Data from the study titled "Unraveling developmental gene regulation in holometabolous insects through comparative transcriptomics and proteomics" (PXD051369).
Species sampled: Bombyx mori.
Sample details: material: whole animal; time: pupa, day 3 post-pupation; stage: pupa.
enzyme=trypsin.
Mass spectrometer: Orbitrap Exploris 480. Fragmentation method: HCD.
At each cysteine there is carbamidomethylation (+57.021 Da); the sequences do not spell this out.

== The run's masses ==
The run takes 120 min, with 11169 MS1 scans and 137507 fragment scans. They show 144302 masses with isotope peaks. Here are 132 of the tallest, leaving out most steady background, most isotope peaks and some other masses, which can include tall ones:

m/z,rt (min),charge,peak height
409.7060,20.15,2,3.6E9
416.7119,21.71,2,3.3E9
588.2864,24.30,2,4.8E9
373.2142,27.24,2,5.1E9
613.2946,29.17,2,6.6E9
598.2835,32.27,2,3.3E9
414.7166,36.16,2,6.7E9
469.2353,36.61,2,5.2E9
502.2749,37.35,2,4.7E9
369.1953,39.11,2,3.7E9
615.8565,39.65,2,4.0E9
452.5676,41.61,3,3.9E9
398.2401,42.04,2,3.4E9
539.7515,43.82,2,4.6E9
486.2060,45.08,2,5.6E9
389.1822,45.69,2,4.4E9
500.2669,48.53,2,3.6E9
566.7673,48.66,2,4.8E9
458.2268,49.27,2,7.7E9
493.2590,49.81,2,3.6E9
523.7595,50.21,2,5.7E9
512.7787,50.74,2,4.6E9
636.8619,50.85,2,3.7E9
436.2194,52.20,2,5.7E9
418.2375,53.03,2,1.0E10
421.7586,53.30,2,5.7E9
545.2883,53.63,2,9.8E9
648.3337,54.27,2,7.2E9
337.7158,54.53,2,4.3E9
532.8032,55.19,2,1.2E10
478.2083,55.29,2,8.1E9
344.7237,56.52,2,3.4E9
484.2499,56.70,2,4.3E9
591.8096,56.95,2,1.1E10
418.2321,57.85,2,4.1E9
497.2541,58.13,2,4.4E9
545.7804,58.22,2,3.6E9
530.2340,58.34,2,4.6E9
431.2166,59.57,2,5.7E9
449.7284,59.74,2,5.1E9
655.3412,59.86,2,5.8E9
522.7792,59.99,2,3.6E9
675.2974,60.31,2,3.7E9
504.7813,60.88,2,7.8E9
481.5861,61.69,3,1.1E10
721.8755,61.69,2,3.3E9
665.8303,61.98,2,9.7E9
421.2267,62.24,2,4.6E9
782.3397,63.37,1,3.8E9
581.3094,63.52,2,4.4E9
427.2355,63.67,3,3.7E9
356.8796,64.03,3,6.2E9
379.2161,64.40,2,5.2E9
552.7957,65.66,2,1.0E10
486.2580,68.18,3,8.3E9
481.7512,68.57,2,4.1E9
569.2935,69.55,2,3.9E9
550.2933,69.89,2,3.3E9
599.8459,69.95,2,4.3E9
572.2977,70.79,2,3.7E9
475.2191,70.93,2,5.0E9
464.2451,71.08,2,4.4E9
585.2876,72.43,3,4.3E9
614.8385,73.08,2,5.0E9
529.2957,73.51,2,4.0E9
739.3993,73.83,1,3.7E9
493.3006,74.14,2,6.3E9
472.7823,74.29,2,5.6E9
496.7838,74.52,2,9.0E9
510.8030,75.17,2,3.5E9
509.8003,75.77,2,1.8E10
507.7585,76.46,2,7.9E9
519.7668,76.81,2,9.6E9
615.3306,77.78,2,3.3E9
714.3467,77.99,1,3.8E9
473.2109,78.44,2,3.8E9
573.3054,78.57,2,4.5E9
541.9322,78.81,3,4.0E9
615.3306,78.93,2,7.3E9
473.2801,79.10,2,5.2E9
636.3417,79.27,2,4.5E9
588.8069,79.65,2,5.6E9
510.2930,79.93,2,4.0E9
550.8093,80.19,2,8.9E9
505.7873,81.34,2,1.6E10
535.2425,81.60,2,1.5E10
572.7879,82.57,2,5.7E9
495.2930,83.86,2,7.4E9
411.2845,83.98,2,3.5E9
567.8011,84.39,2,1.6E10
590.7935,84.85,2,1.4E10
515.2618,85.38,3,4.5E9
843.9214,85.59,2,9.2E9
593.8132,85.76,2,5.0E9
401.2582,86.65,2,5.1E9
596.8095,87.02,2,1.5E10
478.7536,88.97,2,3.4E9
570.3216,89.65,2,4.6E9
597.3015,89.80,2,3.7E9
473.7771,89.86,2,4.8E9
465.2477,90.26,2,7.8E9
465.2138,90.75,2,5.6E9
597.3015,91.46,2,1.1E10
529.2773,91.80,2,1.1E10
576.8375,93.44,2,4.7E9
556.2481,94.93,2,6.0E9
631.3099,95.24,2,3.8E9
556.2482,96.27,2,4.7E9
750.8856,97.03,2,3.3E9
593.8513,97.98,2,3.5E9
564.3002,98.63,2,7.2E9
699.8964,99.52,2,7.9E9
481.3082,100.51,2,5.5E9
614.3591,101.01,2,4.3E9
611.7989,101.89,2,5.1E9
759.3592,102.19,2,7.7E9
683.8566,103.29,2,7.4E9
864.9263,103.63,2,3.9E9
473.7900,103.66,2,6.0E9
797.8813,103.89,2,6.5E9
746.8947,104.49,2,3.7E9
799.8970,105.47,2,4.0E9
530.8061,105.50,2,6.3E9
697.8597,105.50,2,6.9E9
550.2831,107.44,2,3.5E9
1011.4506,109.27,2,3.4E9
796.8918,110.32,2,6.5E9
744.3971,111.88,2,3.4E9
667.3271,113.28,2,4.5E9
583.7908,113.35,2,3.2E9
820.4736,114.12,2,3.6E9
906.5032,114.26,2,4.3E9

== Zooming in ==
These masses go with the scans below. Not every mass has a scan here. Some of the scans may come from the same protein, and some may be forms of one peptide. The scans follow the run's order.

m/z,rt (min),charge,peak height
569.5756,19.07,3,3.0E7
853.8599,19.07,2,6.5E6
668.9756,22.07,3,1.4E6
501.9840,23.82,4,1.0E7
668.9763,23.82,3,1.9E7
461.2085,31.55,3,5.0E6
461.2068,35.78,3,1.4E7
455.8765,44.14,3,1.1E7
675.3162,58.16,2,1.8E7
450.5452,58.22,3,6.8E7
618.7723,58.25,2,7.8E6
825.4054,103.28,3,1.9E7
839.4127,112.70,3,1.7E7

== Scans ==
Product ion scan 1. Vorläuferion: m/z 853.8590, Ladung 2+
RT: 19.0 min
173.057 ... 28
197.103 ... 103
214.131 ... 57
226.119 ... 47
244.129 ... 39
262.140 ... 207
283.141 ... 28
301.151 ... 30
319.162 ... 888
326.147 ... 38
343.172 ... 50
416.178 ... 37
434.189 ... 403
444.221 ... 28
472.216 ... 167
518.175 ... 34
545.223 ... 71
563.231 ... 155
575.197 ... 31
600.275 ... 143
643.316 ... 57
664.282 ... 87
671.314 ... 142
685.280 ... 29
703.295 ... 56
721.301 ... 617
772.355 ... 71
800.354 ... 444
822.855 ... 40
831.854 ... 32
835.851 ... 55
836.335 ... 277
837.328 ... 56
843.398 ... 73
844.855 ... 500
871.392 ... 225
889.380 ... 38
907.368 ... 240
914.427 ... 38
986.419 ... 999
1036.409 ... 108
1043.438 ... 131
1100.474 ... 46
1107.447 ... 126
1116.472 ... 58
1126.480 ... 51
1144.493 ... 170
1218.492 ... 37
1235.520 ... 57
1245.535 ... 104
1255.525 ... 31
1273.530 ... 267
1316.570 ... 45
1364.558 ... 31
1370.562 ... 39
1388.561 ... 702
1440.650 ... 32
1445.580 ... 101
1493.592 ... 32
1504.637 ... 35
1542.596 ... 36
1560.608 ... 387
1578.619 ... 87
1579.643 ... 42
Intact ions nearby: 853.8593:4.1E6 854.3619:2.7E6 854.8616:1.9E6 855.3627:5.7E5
Best match: GREEQAEADGTEDGDK (confident)
Source protein: Myosin heavy chain, muscle (A0A8R2LWM4)
Peaks accounted for:
* 173.06 = int(DG)
* 197.10 = b2-NH3
* 214.13 = b2
* 244.13 = y2-H2O
* 262.14 = y2
* 301.15 = y3-H2O
* 319.16 = y3
* 326.15 = b3-NH3
* 343.17 = b3
* 416.18 = y4-H2O
* 434.19 = y4
* 444.22 = a4
* 472.22 = b4
* 545.22 = y5-H2O
* 563.23 = y5
* 600.28 = b5
* 643.32 = a6
* 664.28 = y6
* 671.31 = b6
* 703.30 = y7-H2O
* 721.30 = y7
* 772.36 = a7
* 800.35 = b7
* 836.34 = y8
* 843.40 = a8
* 844.86 = parent-H2O^2+
* 871.39 = b8
* 907.37 = y9
* 986.42 = b9
* 1036.41 = y10
* 1043.44 = b10
* 1107.45 = y11
* 1126.48 = b11-H2O
* 1144.49 = b11
* 1245.54 = a12
* 1255.53 = b12-H2O
* 1273.53 = b12
* 1364.56 = y13
* 1388.56 = b13
* 1445.58 = b14
* 1493.59 = y14
* 1542.60 = b15-H2O
* 1560.61 = b15

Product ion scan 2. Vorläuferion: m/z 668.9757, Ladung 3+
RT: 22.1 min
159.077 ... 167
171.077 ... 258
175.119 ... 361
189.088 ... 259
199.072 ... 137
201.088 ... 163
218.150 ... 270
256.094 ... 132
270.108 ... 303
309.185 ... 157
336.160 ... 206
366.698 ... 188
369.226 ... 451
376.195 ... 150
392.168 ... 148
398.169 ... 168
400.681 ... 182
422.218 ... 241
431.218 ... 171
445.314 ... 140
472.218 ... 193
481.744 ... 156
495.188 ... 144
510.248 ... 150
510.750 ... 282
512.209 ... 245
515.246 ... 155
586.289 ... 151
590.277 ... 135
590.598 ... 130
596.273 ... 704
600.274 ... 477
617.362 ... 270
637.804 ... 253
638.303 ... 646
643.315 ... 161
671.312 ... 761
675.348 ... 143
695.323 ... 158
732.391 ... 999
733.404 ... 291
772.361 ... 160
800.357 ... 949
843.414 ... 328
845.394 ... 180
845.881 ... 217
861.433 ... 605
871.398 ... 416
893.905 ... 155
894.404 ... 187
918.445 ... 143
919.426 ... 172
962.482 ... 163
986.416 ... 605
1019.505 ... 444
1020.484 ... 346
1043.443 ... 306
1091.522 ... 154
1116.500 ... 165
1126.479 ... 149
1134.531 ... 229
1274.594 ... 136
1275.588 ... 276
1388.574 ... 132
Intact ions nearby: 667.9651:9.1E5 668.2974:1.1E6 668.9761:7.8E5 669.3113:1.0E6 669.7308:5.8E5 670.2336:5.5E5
Compared with scan 1, this peptide measures about 298.20 Da heavier. Shared peaks include that scan's b4, b5, b6, b7, b8, b9, b10 and b13. Moved by the same mass: that scan's y3 to 617.36 (y6 here), y4 to 732.39 (y7 here), y5 to 861.43 (y8 here), y6 to 962.48 (y9 here), y7 to 1019.51 (y10 here).
Best match: GREEQAEADGTEDGDKVAK (confident)
Source protein: Myosin heavy chain, muscle (A0A8R2LWM4)
Peaks accounted for:
* 159.08 = int(GT)
* 201.09 = int(AE)
* 218.15 = y2
* 309.19 = y6^2+
* 336.16 = b6^2+
* 366.70 = y7^2+
* 392.17 = b7-NH3^2+
* 400.68 = b7^2+
* 422.22 = y8-H2O^2+
* 431.22 = y8^2+
* 445.31 = y4
* 472.22 = b4
* 481.74 = y9^2+
* 600.27 = b5
* 617.36 = y6
* 643.32 = a6
* 671.31 = b6
* 732.39 = y7
* 772.36 = a7
* 800.36 = b7
* 843.41 = y8-H2O
* 861.43 = y8
* 871.40 = b8
* 962.48 = y9
* 986.42 = b9
* 1019.51 = y10
* 1043.44 = b10
* 1126.48 = b11-H2O
* 1134.53 = y11
* 1388.57 = b13

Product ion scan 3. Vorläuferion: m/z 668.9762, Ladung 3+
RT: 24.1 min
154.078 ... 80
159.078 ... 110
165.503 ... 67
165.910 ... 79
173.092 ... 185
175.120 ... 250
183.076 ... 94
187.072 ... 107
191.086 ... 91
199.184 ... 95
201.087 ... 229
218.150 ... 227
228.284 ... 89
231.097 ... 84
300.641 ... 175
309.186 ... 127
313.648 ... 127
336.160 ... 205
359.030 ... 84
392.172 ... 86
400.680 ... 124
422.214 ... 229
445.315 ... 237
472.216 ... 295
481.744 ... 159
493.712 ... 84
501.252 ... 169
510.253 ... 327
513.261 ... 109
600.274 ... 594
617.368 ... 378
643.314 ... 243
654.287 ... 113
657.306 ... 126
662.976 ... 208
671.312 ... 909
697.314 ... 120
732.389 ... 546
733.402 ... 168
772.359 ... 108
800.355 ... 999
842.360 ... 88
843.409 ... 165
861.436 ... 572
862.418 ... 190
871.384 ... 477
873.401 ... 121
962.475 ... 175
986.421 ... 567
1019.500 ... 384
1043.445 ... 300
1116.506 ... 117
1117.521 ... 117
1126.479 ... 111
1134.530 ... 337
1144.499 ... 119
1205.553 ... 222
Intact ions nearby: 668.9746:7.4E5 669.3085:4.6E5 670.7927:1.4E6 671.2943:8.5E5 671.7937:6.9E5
The same precursor as scan 2, but 2 min later. The peaks in common include scan 2's y6, y6^2+, y7, y8, y9, y9^2+, y10 and y11.
Best match: GREEQAEADGTEDGDKVAK (confident)
Source protein: Myosin heavy chain, muscle (A0A8R2LWM4)
Peaks accounted for:
* 159.08 = int(GT)
* 173.09 = int(AE-CO)
* 183.08 = int(AE-H2O)
* 187.07 = int(AD)
* 201.09 = int(AE)
* 218.15 = y2
* 231.10 = int(TE)
* 300.64 = b5^2+
* 309.19 = y6^2+
* 336.16 = b6^2+
* 392.17 = b7-NH3^2+
* 400.68 = b7^2+
* 422.21 = y8-H2O^2+
* 445.32 = y4
* 472.22 = b4
* 481.74 = y9^2+
* 493.71 = b9^2+
* 501.25 = y10-H2O^2+
* 510.25 = y10^2+
* 600.27 = b5
* 617.37 = y6
* 643.31 = a6
* 654.29 = b6-NH3
* 662.98 = parent-H2O^3+
* 671.31 = b6
* 732.39 = y7
* 772.36 = a7
* 800.36 = b7
* 861.44 = y8
* 871.38 = b8
* 962.48 = y9
* 986.42 = b9
* 1019.50 = y10
* 1043.45 = b10
* 1116.51 = y11-H2O
* 1126.48 = b11-H2O
* 1134.53 = y11
* 1144.50 = b11
* 1205.55 = y12

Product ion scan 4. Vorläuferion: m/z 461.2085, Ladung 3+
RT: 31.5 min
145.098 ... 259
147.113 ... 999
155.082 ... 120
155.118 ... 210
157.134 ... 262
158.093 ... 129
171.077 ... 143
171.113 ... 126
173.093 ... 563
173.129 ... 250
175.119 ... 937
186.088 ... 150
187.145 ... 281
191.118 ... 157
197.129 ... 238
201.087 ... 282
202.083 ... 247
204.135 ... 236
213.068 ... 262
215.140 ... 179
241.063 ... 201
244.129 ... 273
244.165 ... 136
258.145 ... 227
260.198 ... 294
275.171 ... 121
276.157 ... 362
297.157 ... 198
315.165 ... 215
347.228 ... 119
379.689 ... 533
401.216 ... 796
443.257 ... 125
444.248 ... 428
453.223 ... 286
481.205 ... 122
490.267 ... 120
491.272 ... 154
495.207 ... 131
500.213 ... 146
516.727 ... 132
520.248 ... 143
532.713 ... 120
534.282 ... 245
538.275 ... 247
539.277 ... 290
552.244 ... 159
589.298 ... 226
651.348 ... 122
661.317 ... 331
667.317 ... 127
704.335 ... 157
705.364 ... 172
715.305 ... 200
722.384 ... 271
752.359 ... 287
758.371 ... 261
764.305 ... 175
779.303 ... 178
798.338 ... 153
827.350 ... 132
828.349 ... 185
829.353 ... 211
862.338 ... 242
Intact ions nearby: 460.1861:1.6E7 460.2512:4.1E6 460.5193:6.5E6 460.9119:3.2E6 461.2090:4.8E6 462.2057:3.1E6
Best match: ITAAVM[+15.9949]HM[+15.9949]GCMK (probable)
Source protein: Myosin heavy chain, muscle (A0A8R2LWM4)
Peaks accounted for:
* 147.11 = y1
* 187.15 = a2
* 197.13 = b2-H2O
* 215.14 = b2
* 495.21 = y4
* 715.31 = y6-CH4SO
* 779.30 = y6
* 862.34 = y7-CH4SO

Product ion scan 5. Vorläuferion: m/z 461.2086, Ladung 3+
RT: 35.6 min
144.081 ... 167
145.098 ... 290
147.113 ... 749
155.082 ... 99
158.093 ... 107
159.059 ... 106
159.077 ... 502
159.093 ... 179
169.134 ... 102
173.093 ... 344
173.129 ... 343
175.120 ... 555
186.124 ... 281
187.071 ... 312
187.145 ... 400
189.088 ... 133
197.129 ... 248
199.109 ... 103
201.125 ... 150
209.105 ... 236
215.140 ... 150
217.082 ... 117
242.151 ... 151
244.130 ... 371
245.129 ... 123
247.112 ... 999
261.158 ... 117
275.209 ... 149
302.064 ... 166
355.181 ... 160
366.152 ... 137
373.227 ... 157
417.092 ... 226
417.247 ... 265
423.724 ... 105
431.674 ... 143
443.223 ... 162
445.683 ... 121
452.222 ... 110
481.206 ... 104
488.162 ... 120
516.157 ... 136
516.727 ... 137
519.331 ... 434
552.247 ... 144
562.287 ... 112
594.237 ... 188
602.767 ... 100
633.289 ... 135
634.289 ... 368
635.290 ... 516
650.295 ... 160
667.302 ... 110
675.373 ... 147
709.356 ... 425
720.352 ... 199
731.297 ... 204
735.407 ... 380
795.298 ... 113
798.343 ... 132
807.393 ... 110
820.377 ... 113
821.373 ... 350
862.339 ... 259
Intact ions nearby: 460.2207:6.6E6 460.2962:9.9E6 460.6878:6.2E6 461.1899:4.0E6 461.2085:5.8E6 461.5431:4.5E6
Best match: ITAAVMHM[+15.9949]GCM[+15.9949]K (likely); ITAAVM[+15.9949]HM[+15.9949]GCMK (unlikely)
The fragments leave the site open.
Source protein: Myosin heavy chain, muscle (A0A8R2LWM4)
Fragments explained for the leading candidate:
* 147.11 = y1
* 187.15 = a2
* 197.13 = b2-H2O
* 215.14 = b2
* 366.15 = y9^3+
* 594.24 = y5-CH4SO
* 731.30 = y6-CH4SO
* 795.30 = y6
* 862.34 = y7-CH4SO

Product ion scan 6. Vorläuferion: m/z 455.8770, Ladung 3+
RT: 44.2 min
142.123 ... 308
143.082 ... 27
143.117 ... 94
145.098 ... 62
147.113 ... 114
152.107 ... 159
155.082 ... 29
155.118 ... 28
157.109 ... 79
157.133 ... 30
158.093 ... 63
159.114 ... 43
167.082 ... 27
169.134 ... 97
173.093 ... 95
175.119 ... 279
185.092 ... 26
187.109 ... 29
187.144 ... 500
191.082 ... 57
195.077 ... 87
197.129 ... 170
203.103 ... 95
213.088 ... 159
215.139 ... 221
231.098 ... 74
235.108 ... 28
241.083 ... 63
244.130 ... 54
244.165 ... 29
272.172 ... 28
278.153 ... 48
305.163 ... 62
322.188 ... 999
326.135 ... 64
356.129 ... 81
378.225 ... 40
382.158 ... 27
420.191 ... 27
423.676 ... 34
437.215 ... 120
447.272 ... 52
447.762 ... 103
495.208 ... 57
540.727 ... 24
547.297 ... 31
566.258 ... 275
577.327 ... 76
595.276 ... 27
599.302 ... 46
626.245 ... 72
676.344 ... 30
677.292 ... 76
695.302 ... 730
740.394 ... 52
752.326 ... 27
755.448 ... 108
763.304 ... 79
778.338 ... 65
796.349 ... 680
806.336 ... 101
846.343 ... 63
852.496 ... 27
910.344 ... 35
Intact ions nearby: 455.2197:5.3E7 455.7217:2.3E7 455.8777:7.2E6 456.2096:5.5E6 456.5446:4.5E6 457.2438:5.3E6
Relative to scan 4, the neutral mass is about 15.99 Da lighter. The peaks in common include that scan's b2, y1 and y4. Moved by the same mass: that scan's y6 to 763.30.
Best match: ITAAVM[+15.9949]HMGCMK (confident)
Source protein: Myosin heavy chain, muscle (A0A8R2LWM4)
Peaks accounted for:
* 147.11 = y1
* 187.14 = a2
* 197.13 = b2-H2O
* 215.14 = b2
* 278.15 = y2
* 382.16 = y6^2+
* 495.21 = y4
* 540.73 = y9^2+
* 626.25 = y5
* 763.30 = y6
* 846.34 = y7-CH4SO
* 910.34 = y7

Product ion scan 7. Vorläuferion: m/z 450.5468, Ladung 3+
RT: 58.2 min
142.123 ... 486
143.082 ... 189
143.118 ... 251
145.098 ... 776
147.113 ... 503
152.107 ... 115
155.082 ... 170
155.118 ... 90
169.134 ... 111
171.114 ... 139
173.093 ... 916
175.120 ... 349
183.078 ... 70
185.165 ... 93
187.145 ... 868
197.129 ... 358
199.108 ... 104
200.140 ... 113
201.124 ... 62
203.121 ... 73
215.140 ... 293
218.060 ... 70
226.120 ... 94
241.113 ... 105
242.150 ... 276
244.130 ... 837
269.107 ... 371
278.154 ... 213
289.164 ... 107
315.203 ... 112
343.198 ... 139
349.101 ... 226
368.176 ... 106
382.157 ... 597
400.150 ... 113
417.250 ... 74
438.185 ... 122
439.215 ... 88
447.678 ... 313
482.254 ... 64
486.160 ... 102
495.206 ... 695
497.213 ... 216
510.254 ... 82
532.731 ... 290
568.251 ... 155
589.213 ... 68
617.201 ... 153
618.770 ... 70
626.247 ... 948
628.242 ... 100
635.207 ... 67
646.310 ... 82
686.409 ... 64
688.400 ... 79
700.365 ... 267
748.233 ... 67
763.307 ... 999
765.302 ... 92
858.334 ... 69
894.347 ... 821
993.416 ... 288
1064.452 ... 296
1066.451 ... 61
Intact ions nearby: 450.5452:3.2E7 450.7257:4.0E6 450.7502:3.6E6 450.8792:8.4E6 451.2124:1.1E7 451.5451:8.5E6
Relative to scan 6, the neutral mass is about 15.99 Da lighter. Shared peaks include scan 6's b2, y1, y2, y4, y5, y6 and y6^2+. Shifted by that mass, divided by the ion's charge: scan 6's y7 to 894.35, y9^2+ to 532.73.
Best match: ITAAVMHMGCMK (confident)
Source protein: Myosin heavy chain, muscle (A0A8R2LWM4)
Peaks accounted for:
* 143.08 = int(AA)
* 143.12 = int(AV-CO)
* 145.10 = int(TA-CO)
* 147.11 = y1
* 155.08 = int(TA-H2O)
* 171.11 = int(AV)
* 173.09 = int(TA)
* 187.15 = a2
* 197.13 = b2-H2O
* 215.14 = b2
* 218.06 = int(GC)
* 226.12 = int(TAA-H2O)
* 241.11 = int(MH-CO)
* 242.15 = int(AAV)
* 244.13 = int(TAA)
* 269.11 = int(MH)
* 278.15 = y2
* 343.20 = int(TAAV)
* 349.10 = int(MGC)
* 368.18 = int(VMH)
* 382.16 = y6^2+
* 400.15 = int(MHM)
* 438.19 = y3
* 439.22 = int(AVMH)
* 447.68 = y7^2+
* 486.16 = int(HMGC)
* 495.21 = y4
* 497.21 = y8^2+
* 532.73 = y9^2+
* 568.25 = y10^2+
* 618.77 = y11^2+
* 626.25 = y5
* 763.31 = y6
* 894.35 = y7
* 993.42 = y8
* 1064.45 = y9

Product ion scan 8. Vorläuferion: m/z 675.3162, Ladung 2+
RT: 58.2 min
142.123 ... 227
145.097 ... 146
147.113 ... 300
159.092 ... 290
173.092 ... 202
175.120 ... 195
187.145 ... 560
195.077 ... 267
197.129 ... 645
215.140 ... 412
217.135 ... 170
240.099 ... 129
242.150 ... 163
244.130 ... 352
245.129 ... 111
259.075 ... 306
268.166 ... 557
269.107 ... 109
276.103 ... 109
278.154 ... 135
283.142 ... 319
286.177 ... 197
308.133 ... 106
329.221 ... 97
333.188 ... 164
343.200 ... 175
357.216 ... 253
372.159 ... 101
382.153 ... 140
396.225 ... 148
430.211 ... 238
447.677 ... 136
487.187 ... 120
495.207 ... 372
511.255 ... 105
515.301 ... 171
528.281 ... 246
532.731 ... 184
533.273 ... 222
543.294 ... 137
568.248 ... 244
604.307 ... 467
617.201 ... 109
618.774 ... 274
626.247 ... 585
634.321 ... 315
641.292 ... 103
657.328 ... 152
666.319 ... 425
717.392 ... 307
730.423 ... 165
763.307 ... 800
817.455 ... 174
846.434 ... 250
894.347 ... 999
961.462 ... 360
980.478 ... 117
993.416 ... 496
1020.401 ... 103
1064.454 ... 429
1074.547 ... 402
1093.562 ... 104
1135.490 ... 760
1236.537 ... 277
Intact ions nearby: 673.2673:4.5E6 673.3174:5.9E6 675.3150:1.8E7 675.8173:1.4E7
The same neutral mass as scan 7, in a different charge state and at about the same time. The peaks in common include scan 7's y6^2+, y7, y7^2+, y8, y9, y9^2+, y10^2+ and y11^2+.
Best match: ITAAVMHMGCMK (confident)
Source protein: Myosin heavy chain, muscle (A0A8R2LWM4)
Peaks accounted for:
* 145.10 = int(TA-CO)
* 147.11 = y1
* 173.09 = int(TA)
* 187.15 = a2
* 197.13 = b2-H2O
* 215.14 = b2
* 242.15 = int(AAV)
* 244.13 = int(TAA)
* 268.17 = b3-H2O
* 269.11 = int(MH)
* 278.15 = y2
* 286.18 = b3
* 329.22 = a4
* 343.20 = int(TAAV)
* 357.22 = b4
* 382.15 = y6^2+
* 447.68 = y7^2+
* 495.21 = y4
* 532.73 = y9^2+
* 568.25 = y10^2+
* 618.77 = y11^2+
* 626.25 = y5
* 763.31 = y6
* 894.35 = y7
* 993.42 = y8
* 1064.45 = y9
* 1135.49 = y10
* 1236.54 = y11
Likely co-fragmented peptide: QM[+15.9949]LDELAAETGR (2+, m/z 675.32): y1 175.12, b2 276.10, y3 333.19, y5 533.27, y6 604.31, y7 717.39, y8 846.43, y9 961.46, y10 1074.55

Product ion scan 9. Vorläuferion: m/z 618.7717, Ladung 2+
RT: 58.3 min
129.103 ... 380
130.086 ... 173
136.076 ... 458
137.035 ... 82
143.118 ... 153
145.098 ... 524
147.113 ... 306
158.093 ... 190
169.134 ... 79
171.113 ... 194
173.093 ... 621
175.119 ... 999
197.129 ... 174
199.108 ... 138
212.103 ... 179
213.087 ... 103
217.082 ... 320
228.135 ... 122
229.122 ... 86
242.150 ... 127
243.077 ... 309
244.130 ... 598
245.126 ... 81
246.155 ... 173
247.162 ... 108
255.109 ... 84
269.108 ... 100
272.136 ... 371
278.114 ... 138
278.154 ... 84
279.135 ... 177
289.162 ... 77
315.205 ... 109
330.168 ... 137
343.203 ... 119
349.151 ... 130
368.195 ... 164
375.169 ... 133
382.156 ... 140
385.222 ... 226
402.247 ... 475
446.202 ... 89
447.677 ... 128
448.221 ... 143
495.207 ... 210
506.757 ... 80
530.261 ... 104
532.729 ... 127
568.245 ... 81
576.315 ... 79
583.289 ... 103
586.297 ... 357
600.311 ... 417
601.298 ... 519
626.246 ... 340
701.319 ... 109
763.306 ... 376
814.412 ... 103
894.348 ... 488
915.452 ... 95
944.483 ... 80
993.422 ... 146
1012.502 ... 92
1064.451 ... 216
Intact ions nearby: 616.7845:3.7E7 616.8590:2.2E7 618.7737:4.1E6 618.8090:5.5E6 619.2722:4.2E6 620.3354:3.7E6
Against scan 8, the neutral mass is about 113.09 Da lighter. Shared peaks include that scan's y6, y6^2+, y7, y7^2+, y8, y9, y9^2+ and y10^2+. Shifted by that mass: that scan's b3 to 173.09 (b2 here), b4 to 244.13 (b3 here).
Best match: TAAVMHMGCMK (confident)
Source protein: Myosin heavy chain, muscle (A0A8R2LWM4)
Peaks accounted for:
* 129.10 = y1-H2O
* 130.09 = y1-NH3
* 145.10 = a2
* 147.11 = y1
* 173.09 = b2
* 242.15 = int(AAV)
* 244.13 = b3
* 278.15 = y2
* 382.16 = y6^2+
* 447.68 = y7^2+
* 495.21 = y4
* 532.73 = y9^2+
* 568.25 = y10^2+
* 626.25 = y5
* 763.31 = y6
* 894.35 = y7
* 993.42 = y8
* 1064.45 = y9

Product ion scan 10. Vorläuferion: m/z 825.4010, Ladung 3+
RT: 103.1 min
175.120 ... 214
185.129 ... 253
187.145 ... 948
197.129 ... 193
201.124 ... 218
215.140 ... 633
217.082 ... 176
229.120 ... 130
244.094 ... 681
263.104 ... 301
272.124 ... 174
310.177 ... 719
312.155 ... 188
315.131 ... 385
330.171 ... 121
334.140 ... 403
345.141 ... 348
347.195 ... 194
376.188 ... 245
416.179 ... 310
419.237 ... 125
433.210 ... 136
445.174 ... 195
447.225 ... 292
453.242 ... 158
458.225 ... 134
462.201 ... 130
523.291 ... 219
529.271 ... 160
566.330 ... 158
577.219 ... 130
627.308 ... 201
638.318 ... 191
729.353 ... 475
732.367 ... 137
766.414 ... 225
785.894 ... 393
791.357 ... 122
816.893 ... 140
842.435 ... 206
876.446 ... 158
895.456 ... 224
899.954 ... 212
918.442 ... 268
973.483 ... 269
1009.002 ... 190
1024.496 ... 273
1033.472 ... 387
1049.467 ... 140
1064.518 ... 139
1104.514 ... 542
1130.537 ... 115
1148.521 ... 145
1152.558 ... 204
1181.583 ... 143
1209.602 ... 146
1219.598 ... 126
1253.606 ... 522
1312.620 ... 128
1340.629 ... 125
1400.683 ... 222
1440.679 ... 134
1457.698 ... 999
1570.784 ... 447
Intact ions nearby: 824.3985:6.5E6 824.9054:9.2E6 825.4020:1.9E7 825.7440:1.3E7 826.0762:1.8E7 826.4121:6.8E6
Best match: ITDQAFDILGFTQEEKDNVYK (possible); LTDQAFDILGFTQEEKDNVYK (possible)
Leucine and isoleucine cannot be told apart here.
Source protein: Myosin heavy chain, muscle (A0A8R2LWM4)
Fragments explained for the leading candidate:
* 187.15 = a2
* 197.13 = b2-H2O
* 201.12 = int(DI-CO)
* 215.14 = b2
* 217.08 = int(TD)
* 229.12 = int(DI)
* 244.09 = int(DQ)
* 263.10 = int(FD)
* 310.18 = y2
* 312.16 = b3-H2O
* 315.13 = int(DQA)
* 330.17 = b3
* 334.14 = int(AFD)
* 345.14 = int(TDQ)
* 376.19 = int(FDI)
* 416.18 = int(TDQA)
* 447.23 = int(AFDI)
* 458.23 = b4
* 462.20 = int(DQAF)
* 523.29 = y4
* 529.27 = b5
* 627.31 = y10^2+
* 638.32 = y5
* 729.35 = y12^2+
* 766.41 = y6
* 785.89 = y13^2+
* 791.36 = b7
* 842.44 = y14^2+
* 895.46 = y7
* 899.95 = y15^2+
* 973.48 = y16^2+
* 1009.00 = y17^2+
* 1024.50 = y8
* 1064.52 = y18-NH3^2+
* 1130.54 = y19^2+
* 1152.56 = y9
* 1253.61 = y10
* 1400.68 = y11
* 1440.68 = y12-NH3
* 1457.70 = y12
* 1570.78 = y13

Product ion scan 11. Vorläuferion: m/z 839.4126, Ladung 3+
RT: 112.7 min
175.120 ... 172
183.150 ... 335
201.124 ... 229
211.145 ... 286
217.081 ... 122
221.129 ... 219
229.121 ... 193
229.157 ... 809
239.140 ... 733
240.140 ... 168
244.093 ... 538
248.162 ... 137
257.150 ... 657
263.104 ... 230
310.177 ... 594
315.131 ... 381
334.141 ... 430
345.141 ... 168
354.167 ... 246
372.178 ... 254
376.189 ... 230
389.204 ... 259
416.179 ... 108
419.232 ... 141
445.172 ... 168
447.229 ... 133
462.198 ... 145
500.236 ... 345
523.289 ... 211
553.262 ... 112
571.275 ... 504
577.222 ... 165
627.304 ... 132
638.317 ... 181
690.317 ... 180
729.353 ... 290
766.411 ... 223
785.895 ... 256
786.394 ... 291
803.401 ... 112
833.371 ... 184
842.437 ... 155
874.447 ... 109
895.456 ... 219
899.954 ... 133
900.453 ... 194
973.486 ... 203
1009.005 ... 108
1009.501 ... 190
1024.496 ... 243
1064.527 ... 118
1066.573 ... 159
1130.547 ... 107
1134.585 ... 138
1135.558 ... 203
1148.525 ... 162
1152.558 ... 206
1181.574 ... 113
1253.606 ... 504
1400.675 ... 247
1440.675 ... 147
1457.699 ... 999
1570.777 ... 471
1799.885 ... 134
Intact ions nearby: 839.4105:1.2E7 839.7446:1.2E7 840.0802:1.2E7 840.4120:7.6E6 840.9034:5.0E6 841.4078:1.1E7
Best match: [+42.0106]-ITDQAFDILGFTQEEKDNVYK (possible); [+42.0106]-LTDQAFDILGFTQEEKDNVYK (possible)
Leucine and isoleucine cannot be told apart here.
Source protein: Myosin heavy chain, muscle (A0A8R2LWM4)
Fragments explained for the leading candidate:
* 201.12 = int(DI-CO)
* 217.08 = int(TD)
* 229.12 = int(DI)
* 229.16 = a2
* 239.14 = b2-H2O
* 244.09 = int(DQ)
* 257.15 = b2
* 263.10 = int(FD)
* 310.18 = y2
* 315.13 = int(DQA)
* 334.14 = int(AFD)
* 345.14 = int(TDQ)
* 354.17 = b3-H2O
* 372.18 = b3
* 376.19 = int(FDI)
* 416.18 = int(TDQA)
* 419.23 = int(LGFT)
* 447.23 = int(AFDI)
* 462.20 = int(DQAF)
* 500.24 = b4
* 523.29 = y4
* 553.26 = b5-H2O
* 571.28 = b5
* 627.30 = y10^2+
* 638.32 = y5
* 729.35 = y12^2+
* 766.41 = y6
* 785.90 = y13^2+
* 786.39 = y13^2+ isotope
* 833.37 = b7
* 842.44 = y14^2+
* 895.46 = y7
* 899.95 = y15^2+
* 900.45 = y15^2+ isotope
* 973.49 = y16^2+
* 1009.01 = y17^2+
* 1009.50 = y17^2+ isotope
* 1024.50 = y8
* 1064.53 = y18-NH3^2+
* 1130.55 = y19^2+
* 1152.56 = y9
* 1253.61 = y10
* 1400.68 = y11
* 1440.68 = y12-NH3
* 1457.70 = y12
* 1570.78 = y13

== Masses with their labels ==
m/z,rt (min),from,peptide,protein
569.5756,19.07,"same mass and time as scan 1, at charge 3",GREEQAEADGTEDGDK,"Myosin heavy chain, muscle (A0A8R2LWM4)"
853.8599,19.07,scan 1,GREEQAEADGTEDGDK,"Myosin heavy chain, muscle (A0A8R2LWM4)"
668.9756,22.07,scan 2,GREEQAEADGTEDGDKVAK,"Myosin heavy chain, muscle (A0A8R2LWM4)"
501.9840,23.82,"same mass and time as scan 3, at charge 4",GREEQAEADGTEDGDKVAK,"Myosin heavy chain, muscle (A0A8R2LWM4)"
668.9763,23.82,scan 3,GREEQAEADGTEDGDKVAK,"Myosin heavy chain, muscle (A0A8R2LWM4)"
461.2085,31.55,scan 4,ITAAVM[+15.9949]HM[+15.9949]GCMK,"Myosin heavy chain, muscle (A0A8R2LWM4)"
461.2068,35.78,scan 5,ITAAVMHM[+15.9949]GCM[+15.9949]K (site uncertain),"Myosin heavy chain, muscle (A0A8R2LWM4)"
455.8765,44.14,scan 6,ITAAVM[+15.9949]HMGCMK,"Myosin heavy chain, muscle (A0A8R2LWM4)"
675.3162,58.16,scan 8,ITAAVMHMGCMK,"Myosin heavy chain, muscle (A0A8R2LWM4)"
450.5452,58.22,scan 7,ITAAVMHMGCMK,"Myosin heavy chain, muscle (A0A8R2LWM4)"
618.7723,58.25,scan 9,TAAVMHMGCMK,"Myosin heavy chain, muscle (A0A8R2LWM4)"
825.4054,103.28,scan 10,ITDQAFDILGFTQEEKDNVYK (I or L uncertain),"Myosin heavy chain, muscle (A0A8R2LWM4)"
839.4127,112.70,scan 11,[+42.0106]-ITDQAFDILGFTQEEKDNVYK (I or L uncertain),"Myosin heavy chain, muscle (A0A8R2LWM4)"

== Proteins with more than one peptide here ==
- Scans 1, 2, 3, 4, 5, 6, 7, 8, 9, 10 and 11: 5 peptides of Myosin heavy chain, muscle (A0A8R2LWM4). These scans cover residues 331-363 and 368-386 of its 1965 residues.